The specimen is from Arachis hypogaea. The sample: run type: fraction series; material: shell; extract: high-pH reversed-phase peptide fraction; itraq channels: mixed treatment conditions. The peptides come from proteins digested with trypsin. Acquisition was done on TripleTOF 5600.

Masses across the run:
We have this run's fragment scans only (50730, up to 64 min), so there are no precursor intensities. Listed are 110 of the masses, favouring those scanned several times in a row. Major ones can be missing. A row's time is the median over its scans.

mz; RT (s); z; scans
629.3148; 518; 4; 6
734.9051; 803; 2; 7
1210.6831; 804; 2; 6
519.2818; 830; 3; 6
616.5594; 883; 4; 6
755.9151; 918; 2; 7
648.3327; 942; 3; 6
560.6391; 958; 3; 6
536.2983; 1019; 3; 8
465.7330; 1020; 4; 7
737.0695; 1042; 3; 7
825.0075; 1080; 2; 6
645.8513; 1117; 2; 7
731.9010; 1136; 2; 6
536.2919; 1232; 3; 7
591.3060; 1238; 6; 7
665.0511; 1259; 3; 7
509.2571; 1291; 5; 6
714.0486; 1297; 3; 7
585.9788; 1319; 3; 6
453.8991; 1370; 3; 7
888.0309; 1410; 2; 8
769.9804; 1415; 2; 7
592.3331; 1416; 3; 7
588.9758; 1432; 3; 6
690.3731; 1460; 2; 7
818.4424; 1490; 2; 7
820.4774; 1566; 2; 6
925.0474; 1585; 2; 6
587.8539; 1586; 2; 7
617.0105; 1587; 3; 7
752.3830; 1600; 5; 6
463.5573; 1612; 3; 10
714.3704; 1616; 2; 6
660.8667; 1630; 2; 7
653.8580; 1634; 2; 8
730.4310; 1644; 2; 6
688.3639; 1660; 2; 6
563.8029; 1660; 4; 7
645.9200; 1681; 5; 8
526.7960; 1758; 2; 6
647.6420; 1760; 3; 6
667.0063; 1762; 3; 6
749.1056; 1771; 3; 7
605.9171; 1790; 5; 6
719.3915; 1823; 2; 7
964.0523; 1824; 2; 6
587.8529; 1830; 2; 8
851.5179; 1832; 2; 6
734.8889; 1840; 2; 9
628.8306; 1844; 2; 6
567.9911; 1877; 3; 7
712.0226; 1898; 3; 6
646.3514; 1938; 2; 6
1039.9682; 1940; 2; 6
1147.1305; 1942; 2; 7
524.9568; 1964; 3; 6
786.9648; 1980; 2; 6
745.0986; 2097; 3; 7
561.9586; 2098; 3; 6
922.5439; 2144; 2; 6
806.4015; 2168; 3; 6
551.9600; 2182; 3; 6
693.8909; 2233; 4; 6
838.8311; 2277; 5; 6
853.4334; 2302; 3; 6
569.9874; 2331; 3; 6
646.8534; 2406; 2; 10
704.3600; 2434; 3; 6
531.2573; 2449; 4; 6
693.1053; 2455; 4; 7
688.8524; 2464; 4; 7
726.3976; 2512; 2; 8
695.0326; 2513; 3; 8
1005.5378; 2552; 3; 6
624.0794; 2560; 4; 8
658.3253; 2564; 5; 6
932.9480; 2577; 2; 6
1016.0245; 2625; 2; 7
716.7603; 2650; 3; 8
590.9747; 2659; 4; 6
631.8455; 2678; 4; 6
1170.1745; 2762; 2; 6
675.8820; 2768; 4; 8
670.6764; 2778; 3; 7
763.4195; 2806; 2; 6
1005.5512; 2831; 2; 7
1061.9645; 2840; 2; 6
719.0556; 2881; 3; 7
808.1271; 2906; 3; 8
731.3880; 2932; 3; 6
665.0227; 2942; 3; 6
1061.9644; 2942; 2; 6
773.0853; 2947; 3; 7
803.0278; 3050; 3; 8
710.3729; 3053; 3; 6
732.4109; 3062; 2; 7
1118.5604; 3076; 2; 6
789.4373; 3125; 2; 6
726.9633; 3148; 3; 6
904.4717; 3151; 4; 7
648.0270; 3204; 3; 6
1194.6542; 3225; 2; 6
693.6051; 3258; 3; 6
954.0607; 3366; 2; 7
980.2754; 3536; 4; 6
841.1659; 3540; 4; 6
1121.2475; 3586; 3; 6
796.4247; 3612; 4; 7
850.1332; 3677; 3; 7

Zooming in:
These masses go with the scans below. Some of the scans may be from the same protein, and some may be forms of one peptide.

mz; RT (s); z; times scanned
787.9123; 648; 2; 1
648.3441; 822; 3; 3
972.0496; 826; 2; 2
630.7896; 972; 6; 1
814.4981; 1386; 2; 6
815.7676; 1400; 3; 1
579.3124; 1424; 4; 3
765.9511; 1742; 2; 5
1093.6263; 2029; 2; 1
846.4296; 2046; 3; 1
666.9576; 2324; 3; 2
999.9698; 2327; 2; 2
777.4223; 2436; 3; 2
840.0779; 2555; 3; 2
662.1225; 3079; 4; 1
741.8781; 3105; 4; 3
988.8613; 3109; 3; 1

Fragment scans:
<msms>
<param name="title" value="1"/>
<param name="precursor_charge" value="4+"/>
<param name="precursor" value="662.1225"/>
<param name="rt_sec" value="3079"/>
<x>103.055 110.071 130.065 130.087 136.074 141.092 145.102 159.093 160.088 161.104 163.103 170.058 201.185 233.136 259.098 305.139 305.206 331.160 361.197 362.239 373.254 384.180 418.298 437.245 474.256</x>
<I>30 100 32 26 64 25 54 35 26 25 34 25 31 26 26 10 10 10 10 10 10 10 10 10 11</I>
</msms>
Suggested sequence: none found

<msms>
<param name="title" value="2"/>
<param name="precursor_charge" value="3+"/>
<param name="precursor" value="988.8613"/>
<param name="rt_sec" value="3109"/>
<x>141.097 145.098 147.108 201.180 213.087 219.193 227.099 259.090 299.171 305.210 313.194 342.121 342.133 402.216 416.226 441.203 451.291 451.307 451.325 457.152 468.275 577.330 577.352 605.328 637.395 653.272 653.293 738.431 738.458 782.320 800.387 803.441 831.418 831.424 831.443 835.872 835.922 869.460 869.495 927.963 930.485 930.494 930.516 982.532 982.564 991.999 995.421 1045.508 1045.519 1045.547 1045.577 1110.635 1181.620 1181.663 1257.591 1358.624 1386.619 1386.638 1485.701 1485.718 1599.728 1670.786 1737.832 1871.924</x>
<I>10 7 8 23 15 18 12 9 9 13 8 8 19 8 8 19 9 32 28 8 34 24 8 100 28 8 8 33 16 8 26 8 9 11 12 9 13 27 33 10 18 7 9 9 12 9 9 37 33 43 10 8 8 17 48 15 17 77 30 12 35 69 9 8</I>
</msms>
Suggested sequence: [+304.2054]-YHPEVDPDEVNALAQLMTWK[+304.2054] (prob. 0.99)
Peak labels: b_2 605.328, b_9 1386.638, b_12 1670.786, b_8 1257.591, b_11 1599.728, b_1 468.275, b_6 1045.519, y_4 869.495, y_1 451.325, y_2 637.395, b_11++ 800.387, a_2 577.330, y_7 1181.663, y_3 738.458, DP internal 213.087, whole tag 305.210, y_5 982.564, b_10 1485.718, b_4 831.424, b_14++ 927.963, b_15++ 991.999, NAL internal 299.171, DPDE internal 457.152, PEVDPD internal 653.272, y_6 1110.635, b_4++ 416.226, b_5 930.494

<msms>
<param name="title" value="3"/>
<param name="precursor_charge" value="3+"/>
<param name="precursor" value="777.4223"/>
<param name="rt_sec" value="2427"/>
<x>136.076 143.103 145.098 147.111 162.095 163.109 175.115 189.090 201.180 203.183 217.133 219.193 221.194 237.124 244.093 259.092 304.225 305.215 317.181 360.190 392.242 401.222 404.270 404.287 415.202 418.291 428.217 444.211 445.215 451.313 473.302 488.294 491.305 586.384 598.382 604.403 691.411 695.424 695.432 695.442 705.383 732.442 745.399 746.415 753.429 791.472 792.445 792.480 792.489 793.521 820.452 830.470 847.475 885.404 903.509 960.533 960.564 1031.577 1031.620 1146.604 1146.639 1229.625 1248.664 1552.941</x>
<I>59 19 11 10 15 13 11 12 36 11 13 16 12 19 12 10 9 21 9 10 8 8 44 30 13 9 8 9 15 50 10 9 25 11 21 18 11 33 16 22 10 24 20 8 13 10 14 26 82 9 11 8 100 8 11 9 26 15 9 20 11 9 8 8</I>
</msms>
Suggested sequence: [+304.2054]-VSLQDLADTYQPPFK[+304.2054] (prob. 0.99)
Peak labels: b_5 847.475, y_4 792.489, immonium Y 136.076, y_1 451.313, b_1 404.287, b_6 960.564, b_2 491.305, b_4 732.442, y_3 695.442, y_2 598.382, b_3 604.403, QD internal 244.093, b_8 1146.639, y_5-NH3 903.509, b_3-H2O 586.384, b_2-H2O 473.302, b_7 1031.620, b_5-NH3 830.470

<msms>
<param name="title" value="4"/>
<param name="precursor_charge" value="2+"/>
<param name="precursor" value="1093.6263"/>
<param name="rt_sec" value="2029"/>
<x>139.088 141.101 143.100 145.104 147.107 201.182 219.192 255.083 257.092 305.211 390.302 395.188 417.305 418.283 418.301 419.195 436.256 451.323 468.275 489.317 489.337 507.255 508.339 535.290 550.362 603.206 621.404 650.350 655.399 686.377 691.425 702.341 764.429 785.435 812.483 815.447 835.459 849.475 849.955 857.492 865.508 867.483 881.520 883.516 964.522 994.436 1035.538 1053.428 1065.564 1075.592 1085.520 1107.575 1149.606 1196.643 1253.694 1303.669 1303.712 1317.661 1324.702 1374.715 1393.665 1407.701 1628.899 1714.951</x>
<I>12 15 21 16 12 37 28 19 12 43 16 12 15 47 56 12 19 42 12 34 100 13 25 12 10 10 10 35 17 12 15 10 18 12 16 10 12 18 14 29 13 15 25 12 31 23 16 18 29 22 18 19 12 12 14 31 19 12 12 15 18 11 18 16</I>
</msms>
Suggested sequence: [+304.2054]-IAPPEAPVTGYMFGK[+304.2054] (prob. 0.99)
Peak labels: b_2 489.337, b_1 418.301, whole tag 305.211, y_1 451.323, y_2 508.339, y_9 1303.712, y_7 1107.575, y_3 655.399, a_1 390.302, b_5 812.483, y_10 1374.715, b_6-H2O 865.508, b_6 883.516

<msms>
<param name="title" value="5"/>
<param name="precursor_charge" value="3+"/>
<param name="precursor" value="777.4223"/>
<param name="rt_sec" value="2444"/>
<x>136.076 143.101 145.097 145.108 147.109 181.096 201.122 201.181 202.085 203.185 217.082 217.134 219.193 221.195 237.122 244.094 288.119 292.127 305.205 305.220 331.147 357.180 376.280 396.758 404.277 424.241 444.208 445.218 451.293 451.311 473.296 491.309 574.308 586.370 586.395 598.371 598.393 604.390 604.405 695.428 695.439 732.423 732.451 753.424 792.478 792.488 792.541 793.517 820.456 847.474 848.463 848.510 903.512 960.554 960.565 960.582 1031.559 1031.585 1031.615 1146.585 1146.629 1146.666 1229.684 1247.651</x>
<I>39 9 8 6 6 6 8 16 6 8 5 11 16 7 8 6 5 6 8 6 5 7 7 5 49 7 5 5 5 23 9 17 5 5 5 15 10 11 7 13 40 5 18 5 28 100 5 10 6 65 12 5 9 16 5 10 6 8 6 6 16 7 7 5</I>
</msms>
The same precursor as scan 3 and at about the same time. Recurring here: scan 3's b_5, b_6, b_7, b_8, y_1, y_2, y_3 and y_4.
Suggested sequence: [+304.2054]-VSLQDLADTYQPPFK[+304.2054] (prob. 0.99)
Peak labels: y_4 792.488, b_5 847.474, b_1 404.277, y_3 695.439, immonium Y 136.076, y_1 451.311, b_4 732.451, b_2 491.309, b_8 1146.629, b_3 604.390, y_2 598.393, b_2-H2O 473.296, y_5-NH3 903.512, SL internal 201.122, b_9-H2O 1229.684, a_1 376.280, b_7 1031.615, YQ internal 292.127, ADT internal 288.119, DT internal 217.082, SLQD internal 444.208, b_6 960.565, b_3-H2O 586.395, b_9 1247.651

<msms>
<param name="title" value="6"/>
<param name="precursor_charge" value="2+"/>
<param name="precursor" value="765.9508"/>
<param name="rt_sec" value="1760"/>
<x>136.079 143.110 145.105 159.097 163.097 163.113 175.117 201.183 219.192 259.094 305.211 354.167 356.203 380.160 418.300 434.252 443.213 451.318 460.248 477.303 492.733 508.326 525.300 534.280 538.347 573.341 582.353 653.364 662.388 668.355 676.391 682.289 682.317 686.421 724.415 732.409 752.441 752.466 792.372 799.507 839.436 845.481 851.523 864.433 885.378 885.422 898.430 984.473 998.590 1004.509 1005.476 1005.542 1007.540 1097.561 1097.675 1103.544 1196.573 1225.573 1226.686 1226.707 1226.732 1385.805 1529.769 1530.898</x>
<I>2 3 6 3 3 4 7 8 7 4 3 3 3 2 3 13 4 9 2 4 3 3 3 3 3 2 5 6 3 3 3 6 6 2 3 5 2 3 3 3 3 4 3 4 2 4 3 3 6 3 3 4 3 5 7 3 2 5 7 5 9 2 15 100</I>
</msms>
Suggested sequence: [+304.2054]-EVQALILSPTR (prob. 0.90)
Peak labels: prec 1530.898, b_1 434.252, y_10 1097.675, y_1 175.117, y_9 998.590, b_4 732.409, b_5 845.481, y_7 799.507, whole tag 305.211, y_6 686.421, y_4 460.248, y_5 573.341

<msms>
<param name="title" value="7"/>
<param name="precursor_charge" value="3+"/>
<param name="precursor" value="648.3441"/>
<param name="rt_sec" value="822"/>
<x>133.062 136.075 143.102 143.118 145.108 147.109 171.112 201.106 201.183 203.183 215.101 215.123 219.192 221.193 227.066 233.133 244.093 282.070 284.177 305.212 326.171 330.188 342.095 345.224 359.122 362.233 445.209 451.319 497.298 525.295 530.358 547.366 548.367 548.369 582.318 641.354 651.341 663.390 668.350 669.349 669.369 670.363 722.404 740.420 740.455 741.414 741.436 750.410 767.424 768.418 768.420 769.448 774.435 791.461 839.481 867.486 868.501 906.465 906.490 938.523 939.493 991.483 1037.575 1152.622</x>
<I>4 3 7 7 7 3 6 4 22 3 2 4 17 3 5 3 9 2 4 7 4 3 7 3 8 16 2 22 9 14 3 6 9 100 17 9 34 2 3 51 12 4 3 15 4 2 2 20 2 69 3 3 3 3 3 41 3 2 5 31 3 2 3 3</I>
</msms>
Suggested sequence: [+304.2054]-GYGSVVAVDQDPK[+304.2054] (prob. 0.99)
Peak labels: y_2 548.369, b_4 669.349, b_6 867.486, b_4-H2O 651.341, b_7 938.523, y_1 451.319, b_5-H2O 750.410, b_3 582.318, b_1 362.233, a_5 740.420, b_2 525.295, a_4 641.354, DQ internal 244.093, a_2 497.298, DQD internal 359.122, VA-CO internal 143.118, whole tag 305.212, VA internal 171.112, y_5 906.490, b_5 768.420, b_8 1037.575, y_2-H2O 530.358, y_4 791.461, b_9 1152.622, immonium Y 136.075, y_4-NH3 774.435, y_3 663.390, VD internal 215.101

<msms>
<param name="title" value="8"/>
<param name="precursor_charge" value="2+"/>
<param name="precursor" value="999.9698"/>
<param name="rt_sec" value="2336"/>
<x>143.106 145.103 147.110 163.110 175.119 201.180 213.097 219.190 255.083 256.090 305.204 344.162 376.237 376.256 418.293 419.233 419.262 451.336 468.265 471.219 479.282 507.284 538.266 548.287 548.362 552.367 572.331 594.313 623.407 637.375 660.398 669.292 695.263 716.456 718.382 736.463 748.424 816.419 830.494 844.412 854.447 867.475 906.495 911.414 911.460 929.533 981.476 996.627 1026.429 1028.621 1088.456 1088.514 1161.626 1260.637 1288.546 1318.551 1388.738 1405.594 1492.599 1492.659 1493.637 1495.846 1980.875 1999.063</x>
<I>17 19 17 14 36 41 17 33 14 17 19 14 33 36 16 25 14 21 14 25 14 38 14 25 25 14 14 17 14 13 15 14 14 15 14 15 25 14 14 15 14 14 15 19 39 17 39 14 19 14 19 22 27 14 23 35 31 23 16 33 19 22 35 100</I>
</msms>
Suggested sequence: [+304.2054]-AMSSYEDEAYEIMR (prob. 0.99)
Peak labels: b_2 507.284, y_1 175.119, b_1 376.256, y_10 1318.551, y_3 419.233, y_4 548.287, b_9 1288.546, y_11 1405.594, y_7 911.414, y_8 1026.429, b_3 594.313, y_12 1492.599, b_5 844.412, a_2 479.282, a_5 816.419

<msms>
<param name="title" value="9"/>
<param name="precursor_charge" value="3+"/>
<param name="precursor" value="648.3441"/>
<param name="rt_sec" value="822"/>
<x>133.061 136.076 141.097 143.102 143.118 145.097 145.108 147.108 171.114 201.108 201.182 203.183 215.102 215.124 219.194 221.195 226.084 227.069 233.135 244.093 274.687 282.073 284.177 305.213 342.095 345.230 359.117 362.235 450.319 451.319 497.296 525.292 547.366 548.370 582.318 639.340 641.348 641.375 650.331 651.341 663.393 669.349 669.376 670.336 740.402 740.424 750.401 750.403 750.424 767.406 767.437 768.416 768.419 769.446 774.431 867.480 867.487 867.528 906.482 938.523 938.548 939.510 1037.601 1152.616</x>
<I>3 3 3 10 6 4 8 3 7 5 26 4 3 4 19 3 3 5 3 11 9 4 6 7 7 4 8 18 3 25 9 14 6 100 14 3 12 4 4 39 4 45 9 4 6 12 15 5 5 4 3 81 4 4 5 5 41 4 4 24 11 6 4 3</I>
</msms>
Same precursor as scan 7 and at about the same time. Recurring here: scan 7's b_5, b_6, b_7, b_9, y_1, y_2, y_3 and y_5.
Suggested sequence: [+304.2054]-GYGSVVAVDQDPK[+304.2054] (prob. 0.99)
Peak labels: y_2 548.370, b_4 669.349, b_6 867.487, b_4-H2O 651.341, y_1 451.319, b_7 938.523, b_1 362.235, b_2 525.292, b_3 582.318, a_5 740.424, DQ internal 244.093, y_2++ 274.687, a_2 497.296, DQD internal 359.117, VA internal 171.114, whole tag 305.213, VA-CO internal 143.118, b_5-H2O 750.403, y_4-NH3 774.431, y_5 906.482, b_8 1037.601, y_3 663.393, b_5 768.419, immonium Y 136.076, VD internal 215.102, b_9 1152.616

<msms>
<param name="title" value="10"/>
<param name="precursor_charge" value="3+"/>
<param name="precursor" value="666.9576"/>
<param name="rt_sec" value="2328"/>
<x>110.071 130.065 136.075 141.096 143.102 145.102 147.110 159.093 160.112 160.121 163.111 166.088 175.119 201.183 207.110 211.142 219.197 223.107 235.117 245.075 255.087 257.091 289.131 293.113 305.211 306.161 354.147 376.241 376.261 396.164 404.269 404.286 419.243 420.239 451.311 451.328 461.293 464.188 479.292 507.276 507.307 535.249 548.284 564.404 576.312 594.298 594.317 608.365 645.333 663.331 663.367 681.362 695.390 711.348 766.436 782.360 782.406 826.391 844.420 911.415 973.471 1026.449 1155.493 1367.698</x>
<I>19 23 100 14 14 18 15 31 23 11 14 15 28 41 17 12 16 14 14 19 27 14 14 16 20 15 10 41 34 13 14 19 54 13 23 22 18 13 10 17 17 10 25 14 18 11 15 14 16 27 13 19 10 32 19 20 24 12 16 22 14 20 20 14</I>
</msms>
The same neutral mass as scan 8, at another charge and at about the same time. Recurring here: that scan's b_3, b_5, y_1, y_3, y_4, y_7 and y_8.
Suggested sequence: [+304.2054]-AMSSYEDEAYEIMR (prob. 0.99)
Peak labels: immonium Y 136.075, y_3 419.243, y_5 711.348, y_1 175.119, b_4-H2O 663.331, y_4 548.284, y_7 911.415, y_8 1026.449, whole tag 305.211, y_9 1155.493, b_4 681.362, b_3-H2O 576.312, b_5 844.420, y_2 306.161, b_3 594.317, b_6 973.471, y_2-NH3 289.131, b_5-H2O 826.391, a_2 479.292

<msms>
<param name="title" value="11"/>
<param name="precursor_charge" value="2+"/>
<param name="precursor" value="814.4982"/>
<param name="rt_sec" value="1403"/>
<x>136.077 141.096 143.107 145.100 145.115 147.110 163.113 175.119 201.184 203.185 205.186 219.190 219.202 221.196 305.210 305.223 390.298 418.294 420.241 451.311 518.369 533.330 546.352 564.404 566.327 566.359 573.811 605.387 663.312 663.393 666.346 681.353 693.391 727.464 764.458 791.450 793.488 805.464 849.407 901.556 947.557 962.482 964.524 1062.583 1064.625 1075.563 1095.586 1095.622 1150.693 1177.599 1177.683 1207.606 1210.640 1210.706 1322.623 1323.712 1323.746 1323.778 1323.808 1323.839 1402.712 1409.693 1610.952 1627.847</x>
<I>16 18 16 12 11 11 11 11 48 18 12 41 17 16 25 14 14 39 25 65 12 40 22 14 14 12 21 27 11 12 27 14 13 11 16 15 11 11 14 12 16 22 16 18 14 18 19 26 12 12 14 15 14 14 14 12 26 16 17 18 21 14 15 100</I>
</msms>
Suggested sequence: [+304.2054]-LQGANLYLK[+304.2054] (prob. 0.90) or [+304.2054]-IQRFSQLK[+304.2054] (prob. 0.10)
Another sequence also explains some of the peaks.
Peak labels for the leading candidate: y_1 451.311, b_1 418.294, whole tag 305.210, b_2 546.352, immonium Y 136.077, b_7 1064.625, y_8 1210.706, a_1 390.298, b_8 1177.683, y_2 564.404, a_2 518.369, b_6 901.556, y_3 727.464

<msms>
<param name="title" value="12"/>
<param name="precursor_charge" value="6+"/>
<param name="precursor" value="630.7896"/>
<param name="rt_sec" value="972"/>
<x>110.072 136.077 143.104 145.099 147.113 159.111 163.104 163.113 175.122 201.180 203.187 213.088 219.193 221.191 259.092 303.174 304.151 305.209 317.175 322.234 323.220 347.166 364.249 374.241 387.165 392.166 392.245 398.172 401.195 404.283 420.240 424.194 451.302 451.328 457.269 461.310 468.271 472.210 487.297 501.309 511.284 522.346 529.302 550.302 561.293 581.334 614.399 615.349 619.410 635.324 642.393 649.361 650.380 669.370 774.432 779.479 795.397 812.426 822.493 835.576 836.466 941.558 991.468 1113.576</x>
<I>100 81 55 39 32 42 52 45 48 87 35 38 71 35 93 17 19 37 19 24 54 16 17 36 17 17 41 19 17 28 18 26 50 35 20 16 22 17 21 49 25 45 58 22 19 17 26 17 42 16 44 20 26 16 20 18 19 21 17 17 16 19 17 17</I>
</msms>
Suggested sequence: not identified

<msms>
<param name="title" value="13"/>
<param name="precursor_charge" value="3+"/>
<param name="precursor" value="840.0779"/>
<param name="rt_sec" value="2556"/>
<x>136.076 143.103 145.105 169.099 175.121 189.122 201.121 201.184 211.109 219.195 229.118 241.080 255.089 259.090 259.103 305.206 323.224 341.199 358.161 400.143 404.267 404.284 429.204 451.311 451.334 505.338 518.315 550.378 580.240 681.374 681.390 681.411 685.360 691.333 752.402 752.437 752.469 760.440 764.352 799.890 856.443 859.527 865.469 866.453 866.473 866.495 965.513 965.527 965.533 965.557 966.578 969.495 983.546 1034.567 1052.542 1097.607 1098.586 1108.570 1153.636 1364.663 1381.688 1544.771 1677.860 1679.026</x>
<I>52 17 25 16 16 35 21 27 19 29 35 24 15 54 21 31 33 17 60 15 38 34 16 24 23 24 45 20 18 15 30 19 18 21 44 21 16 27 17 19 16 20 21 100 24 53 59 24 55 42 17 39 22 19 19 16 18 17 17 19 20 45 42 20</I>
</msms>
Suggested sequence: [+304.2054]-VNYANVSTNNYALDEVEEVA (prob. 0.99)
Peak labels: LDE internal 358.161, b_6 965.533, immonium Y 136.076, b_11 1544.771, b_2 518.315, y_2 189.122, b_1 404.284, b_3 681.390, b_5 866.473, b_4 752.437, b_10 1381.688, b_10-NH3 1364.663, b_7-H2O 1034.567, b_8 1153.636, y_4-H2O 429.204

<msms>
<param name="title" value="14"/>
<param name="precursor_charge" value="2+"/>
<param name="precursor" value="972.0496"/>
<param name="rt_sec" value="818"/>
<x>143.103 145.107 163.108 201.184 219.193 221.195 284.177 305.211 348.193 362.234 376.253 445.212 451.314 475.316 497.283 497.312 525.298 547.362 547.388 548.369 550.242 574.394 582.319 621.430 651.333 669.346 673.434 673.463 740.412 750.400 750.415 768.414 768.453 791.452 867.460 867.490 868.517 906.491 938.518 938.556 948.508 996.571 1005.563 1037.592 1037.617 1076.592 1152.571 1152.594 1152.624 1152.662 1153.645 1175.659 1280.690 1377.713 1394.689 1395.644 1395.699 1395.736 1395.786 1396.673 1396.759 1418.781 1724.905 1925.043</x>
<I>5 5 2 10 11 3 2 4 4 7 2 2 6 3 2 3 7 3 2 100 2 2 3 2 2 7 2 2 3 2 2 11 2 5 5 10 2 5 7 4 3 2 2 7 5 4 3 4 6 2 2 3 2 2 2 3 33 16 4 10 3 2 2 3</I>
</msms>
The same neutral mass as scan 7, at another charge and at about the same time. The peaks in common include that scan's b_6, b_7, b_8, b_9, y_1, y_2, y_4 and y_5.
Suggested sequence: [+304.2054]-GYGSVVAVDQDPK[+304.2054] (prob. 0.99)
Peak labels: y_2 548.369, b_11 1395.699, b_5 768.414, b_6 867.490, b_4 669.346, b_7 938.518, b_8 1037.592, b_1 362.234, b_2 525.298, y_1 451.314, b_9 1152.624, y_5 906.491, y_4 791.452, y_7 1076.592, whole tag 305.211, b_3 582.319, a_2 497.312, y_8 1175.659, b_4-H2O 651.333, y_6 1005.563, b_11-H2O 1377.713, b_10 1280.690, y_11 1418.781, b_5-H2O 750.415

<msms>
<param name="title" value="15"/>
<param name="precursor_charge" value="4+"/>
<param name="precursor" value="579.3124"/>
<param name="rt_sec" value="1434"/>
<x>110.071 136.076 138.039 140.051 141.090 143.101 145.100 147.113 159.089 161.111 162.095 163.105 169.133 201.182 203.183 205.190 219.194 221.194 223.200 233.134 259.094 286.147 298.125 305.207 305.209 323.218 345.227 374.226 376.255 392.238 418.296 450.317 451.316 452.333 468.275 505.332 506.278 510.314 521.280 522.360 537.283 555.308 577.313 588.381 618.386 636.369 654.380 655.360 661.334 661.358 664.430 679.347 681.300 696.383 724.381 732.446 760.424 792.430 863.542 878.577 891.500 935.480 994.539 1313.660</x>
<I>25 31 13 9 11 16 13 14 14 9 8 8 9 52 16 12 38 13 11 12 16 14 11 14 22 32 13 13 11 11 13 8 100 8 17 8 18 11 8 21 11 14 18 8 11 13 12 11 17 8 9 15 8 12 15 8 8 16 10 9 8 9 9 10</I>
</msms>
Suggested sequence: [+304.2054]-SEASIVADVPVNENMK[+304.2054] via the M+3 peak (prob. 0.60) or [+304.2054]-SEASIVADVPVN[+0.9840]ENMK[+304.2054] via the M+2 peak (prob. 0.25) or anything else (prob. 0.15)
The 1 Da shift has two readings: isotope or deamidation.
Peak labels for the leading candidate: y_1 451.316, whole tag 305.209, b_4-H2O 661.334, b_5 792.430, b_4 679.347, y_3 696.383, b_1 392.238, b_2 521.280, b_6 891.500

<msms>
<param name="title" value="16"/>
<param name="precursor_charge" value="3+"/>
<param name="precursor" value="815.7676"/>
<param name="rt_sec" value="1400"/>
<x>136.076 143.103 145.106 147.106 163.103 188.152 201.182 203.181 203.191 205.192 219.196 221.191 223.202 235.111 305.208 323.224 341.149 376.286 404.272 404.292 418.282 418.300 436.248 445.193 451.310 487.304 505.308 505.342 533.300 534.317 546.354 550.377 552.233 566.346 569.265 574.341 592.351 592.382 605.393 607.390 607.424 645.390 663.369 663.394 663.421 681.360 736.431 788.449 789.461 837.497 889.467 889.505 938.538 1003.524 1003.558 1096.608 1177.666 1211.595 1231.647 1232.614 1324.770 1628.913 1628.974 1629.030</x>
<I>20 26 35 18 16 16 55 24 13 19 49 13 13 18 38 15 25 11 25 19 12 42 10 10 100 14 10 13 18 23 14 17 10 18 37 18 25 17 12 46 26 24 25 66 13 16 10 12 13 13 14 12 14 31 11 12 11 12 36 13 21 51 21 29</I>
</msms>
Suggested sequence: [+304.2054]-VTSAPENIDFETTEGVK[+304.2054] (prob. 0.99)
Peak labels: y_1 451.310, b_4 663.394, whole tag 305.208, b_9 1231.647, b_7 1003.524, b_3 592.351, b_1 404.272, b_4-H2O 645.390, b_3-H2O 574.341, y_2 550.377, y_6 938.538, y_5 837.497, b_6 889.505, a_1 376.286, y_4 736.431

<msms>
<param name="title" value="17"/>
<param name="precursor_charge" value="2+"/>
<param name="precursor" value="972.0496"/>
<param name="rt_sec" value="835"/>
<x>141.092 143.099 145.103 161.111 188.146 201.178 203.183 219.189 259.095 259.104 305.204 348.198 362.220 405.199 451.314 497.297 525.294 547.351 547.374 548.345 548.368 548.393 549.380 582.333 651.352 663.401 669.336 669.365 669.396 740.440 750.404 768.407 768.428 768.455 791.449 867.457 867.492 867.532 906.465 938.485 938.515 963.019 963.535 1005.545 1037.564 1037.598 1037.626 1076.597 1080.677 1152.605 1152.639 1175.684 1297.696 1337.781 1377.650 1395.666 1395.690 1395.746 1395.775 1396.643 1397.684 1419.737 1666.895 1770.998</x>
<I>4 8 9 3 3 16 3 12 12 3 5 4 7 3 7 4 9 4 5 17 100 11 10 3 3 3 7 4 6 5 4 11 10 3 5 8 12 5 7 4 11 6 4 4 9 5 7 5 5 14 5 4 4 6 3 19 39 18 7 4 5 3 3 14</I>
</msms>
The same precursor as scan 14 and at about the same time. Recurring here: that scan's b_8, b_9, b_11, y_1, y_2, y_4, y_6 and y_7.
Suggested sequence: [+304.2054]-GYGSVVAVDQDPK[+304.2054] (prob. 0.99)
Peak labels: y_2 548.368, b_11 1395.690, b_9 1152.605, b_6 867.492, b_7 938.515, b_5 768.428, b_2 525.294, y_1 451.314, b_4 669.336, y_5 906.465, prec-H2O++ 963.019, y_7 1076.597, b_8 1037.598, y_4 791.449, b_5-H2O 750.404, y_6 1005.545, prec-NH3++ 963.535, a_2 497.297, b_4-H2O 651.352, y_3 663.401

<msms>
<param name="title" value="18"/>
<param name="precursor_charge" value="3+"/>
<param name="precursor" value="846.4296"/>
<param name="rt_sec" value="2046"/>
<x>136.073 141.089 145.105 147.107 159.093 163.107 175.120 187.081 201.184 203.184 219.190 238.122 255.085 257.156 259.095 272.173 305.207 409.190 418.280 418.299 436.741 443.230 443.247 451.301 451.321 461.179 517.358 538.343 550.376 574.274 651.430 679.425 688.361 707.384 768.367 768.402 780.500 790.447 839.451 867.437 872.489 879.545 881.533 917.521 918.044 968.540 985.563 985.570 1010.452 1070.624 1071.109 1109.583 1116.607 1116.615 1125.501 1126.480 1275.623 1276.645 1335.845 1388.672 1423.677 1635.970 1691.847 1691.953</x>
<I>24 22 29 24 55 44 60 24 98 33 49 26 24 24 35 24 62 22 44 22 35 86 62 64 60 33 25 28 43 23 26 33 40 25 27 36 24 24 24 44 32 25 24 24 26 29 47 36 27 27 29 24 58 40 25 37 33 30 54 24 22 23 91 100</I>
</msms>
Suggested sequence: [+304.2054]-NRAPEIMPSINSFFADPNRG (prob. 0.90)
Peak labels: y_4 443.230, whole tag 305.207, b_7 1116.615, b_6 985.570, b_5++ 436.741, b_5 872.489, b_6-NH3 968.540, y_9 1010.452, b_10++ 707.384

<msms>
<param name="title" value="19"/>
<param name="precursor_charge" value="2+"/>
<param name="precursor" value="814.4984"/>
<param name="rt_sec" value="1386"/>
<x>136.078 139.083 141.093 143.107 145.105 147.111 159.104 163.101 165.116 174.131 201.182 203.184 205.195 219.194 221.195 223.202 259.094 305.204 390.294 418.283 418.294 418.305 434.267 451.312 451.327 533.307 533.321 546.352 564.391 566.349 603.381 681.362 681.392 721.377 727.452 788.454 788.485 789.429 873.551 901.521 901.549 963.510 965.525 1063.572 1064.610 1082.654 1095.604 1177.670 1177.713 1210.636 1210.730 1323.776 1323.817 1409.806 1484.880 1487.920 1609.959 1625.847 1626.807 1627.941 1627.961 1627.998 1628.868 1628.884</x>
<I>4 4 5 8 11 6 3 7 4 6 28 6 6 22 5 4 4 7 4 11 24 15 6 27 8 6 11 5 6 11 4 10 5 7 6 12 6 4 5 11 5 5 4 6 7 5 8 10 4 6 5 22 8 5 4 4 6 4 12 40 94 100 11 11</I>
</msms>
The same precursor as scan 11 and at about the same time. Shared peaks include that scan's b_2, b_6, b_7, b_8, y_1, y_2, y_3 and y_8.
Suggested sequence: [+304.2054]-LQGANLYLK[+304.2054] (prob. 0.99)
Peak labels: prec 1627.998, y_1 451.312, b_1 418.294, b_5 788.454, y_7-NH3++ 533.321, b_8 1177.670, b_7 1064.610, y_3 727.452, y_2 564.391, b_2 546.352, y_8 1210.730, b_6 901.549, y_7 1082.654, immonium Y 136.078, b_3 603.381

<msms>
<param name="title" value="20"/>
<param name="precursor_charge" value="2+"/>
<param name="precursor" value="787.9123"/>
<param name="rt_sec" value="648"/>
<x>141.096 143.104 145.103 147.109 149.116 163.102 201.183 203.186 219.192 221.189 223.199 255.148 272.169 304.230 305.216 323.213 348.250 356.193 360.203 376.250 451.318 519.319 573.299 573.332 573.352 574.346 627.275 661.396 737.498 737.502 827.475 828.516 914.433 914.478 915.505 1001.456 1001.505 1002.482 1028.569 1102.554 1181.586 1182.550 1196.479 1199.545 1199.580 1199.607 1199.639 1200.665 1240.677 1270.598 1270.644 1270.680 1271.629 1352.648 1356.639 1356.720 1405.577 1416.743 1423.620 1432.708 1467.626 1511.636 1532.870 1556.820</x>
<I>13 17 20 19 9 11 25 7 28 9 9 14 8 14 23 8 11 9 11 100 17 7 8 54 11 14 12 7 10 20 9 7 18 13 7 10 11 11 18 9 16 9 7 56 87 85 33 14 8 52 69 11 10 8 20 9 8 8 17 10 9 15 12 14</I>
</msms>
Suggested sequence: [+304.2054]-APTSPEDLTSPR (prob. 0.90)
Peak labels: b_1 376.250, y_11 1199.580, y_5 573.332, y_11-H2O 1181.586, b_3 574.346, y_2-NH3 255.148, b_7 1002.482, a_1 348.250, y_9 1001.505, y_11-NH3 1182.550, y_10 1102.554, y_2 272.169

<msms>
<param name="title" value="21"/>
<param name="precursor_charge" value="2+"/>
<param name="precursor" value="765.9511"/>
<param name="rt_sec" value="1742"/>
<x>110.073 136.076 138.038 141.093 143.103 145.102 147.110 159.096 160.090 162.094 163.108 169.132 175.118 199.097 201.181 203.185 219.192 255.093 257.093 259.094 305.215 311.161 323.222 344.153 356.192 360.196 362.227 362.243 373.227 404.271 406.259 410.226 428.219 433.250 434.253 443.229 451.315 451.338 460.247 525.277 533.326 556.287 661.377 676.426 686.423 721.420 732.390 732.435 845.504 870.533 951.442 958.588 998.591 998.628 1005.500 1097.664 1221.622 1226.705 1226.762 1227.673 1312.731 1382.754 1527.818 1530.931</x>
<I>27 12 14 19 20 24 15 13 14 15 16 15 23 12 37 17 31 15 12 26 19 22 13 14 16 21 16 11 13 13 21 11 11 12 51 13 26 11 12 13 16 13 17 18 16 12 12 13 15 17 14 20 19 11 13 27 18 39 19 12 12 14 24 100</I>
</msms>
Same precursor as scan 6 and at about the same time. The peaks in common include scan 6's b_1, y_1, y_4, y_6, y_9 and y_10.
Suggested sequence: [+304.2054]-EVQALILSPTR (prob. 0.99)
Peak labels: b_1 434.253, y_10 1097.664, y_1 175.118, a_1 406.259, b_6 958.588, y_9 998.591, b_3 661.377, y_8 870.533, y_3-NH3 356.192, b_2 533.326, y_6 686.423, b_5 845.504, y_3 373.227, y_4-NH3 443.229, y_4 460.247

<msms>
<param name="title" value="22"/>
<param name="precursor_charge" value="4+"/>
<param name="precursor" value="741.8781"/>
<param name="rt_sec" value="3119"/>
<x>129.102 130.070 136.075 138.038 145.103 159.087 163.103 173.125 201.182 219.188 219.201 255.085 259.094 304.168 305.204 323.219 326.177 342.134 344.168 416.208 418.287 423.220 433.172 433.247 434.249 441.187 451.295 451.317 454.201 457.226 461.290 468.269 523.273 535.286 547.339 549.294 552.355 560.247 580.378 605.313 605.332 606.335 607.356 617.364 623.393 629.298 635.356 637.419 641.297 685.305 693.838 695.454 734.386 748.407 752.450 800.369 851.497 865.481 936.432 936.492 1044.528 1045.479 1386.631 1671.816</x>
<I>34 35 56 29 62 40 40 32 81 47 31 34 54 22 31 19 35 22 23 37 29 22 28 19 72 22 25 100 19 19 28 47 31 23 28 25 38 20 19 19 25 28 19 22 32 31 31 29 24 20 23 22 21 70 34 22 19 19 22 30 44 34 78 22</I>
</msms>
The same neutral mass as scan 2, at another charge and at about the same time. Shared peaks include scan 2's b_1, b_2, b_9, b_11++ and y_1.
Suggested sequence: [+304.2054]-YHPEVDPDEVNALAQLMTWK[+304.2054] (prob. 0.90)
Peak labels: y_1 451.317, b_9 1386.631, immonium Y 136.075, b_1 468.269, immonium W 159.087, b_4++ 416.208, b_8++ 629.298, b_6++ 523.273, b_2 605.332, b_9++ 693.838, b_11++ 800.369

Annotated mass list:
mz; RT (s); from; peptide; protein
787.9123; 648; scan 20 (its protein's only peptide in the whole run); [+304.2054]-APTSPEDLTSPR; UDP-glycosyltransferase (A0A445EIG1) (rests on one peptide)
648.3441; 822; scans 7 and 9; [+304.2054]-GYGSVVAVDQDPK[+304.2054]; Photosystem I reaction center subunit IV A (A0A445EE04)
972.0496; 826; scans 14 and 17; [+304.2054]-GYGSVVAVDQDPK[+304.2054]; Photosystem I reaction center subunit IV A (A0A445EE04)
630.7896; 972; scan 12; no label; -
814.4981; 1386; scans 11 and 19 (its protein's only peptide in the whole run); [+304.2054]-LQGANLYLK[+304.2054]; Polyadenylate-binding protein (A0A444XTB3) (rests on one peptide)
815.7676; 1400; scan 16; [+304.2054]-VTSAPENIDFETTEGVK[+304.2054]; RNA helicase (A0A445DMJ3)
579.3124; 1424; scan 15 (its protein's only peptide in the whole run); [+304.2054]-SEASIVADVPVNENMK[+304.2054] via the M+3 peak (uncertain); BAT2 N-terminal domain-containing protein (A0A445EQD9) (rests on one peptide)
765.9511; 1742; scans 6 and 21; [+304.2054]-EVQALILSPTR; RNA helicase (A0A445DMJ3)
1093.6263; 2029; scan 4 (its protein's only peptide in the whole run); [+304.2054]-IAPPEAPVTGYMFGK[+304.2054]; Poly [ADP-ribose] polymerase (A0A444YGG5) (rests on one peptide)
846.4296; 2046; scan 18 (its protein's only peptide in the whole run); [+304.2054]-NRAPEIMPSINSFFADPNRG; NADH-ubiquinone reductase complex 1 MLRQ subunit (A0A445D0J2) (rests on one peptide)
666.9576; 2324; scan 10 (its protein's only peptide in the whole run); [+304.2054]-AMSSYEDEAYEIMR; dolichyl-diphosphooligosaccharide--protein glycotransferase (A0A444YYQ4) (rests on one peptide)
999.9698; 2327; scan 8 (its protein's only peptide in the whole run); [+304.2054]-AMSSYEDEAYEIMR; dolichyl-diphosphooligosaccharide--protein glycotransferase (A0A444YYQ4) (rests on one peptide)
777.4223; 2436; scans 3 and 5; [+304.2054]-VSLQDLADTYQPPFK[+304.2054]; Fibronectin type III-like domain-containing protein (A0A445C9U1)
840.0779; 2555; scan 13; [+304.2054]-VNYANVSTNNYALDEVEEVA; a variant or close relative of Photosystem I reaction center subunit IV A (A0A445EE04)
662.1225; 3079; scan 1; no label; -
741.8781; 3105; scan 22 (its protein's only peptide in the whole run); [+304.2054]-YHPEVDPDEVNALAQLMTWK[+304.2054]; Glutamate dehydrogenase (A0A445ARZ8) (rests on one peptide)
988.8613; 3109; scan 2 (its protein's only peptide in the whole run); [+304.2054]-YHPEVDPDEVNALAQLMTWK[+304.2054]; Glutamate dehydrogenase (A0A445ARZ8) (rests on one peptide)

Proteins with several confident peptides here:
- Scans 6, 16 and 21: 2 peptides of RNA helicase (Ahy_A03g010384, A0A445DMJ3). These scans cover residues 20-36 and 107-117 of its 412 residues.
- Scans 7, 9, 13, 14 and 17: 2 peptides of Photosystem I reaction center subunit IV A (Ahy_A02g008241, A0A445EE04) or of its close relatives.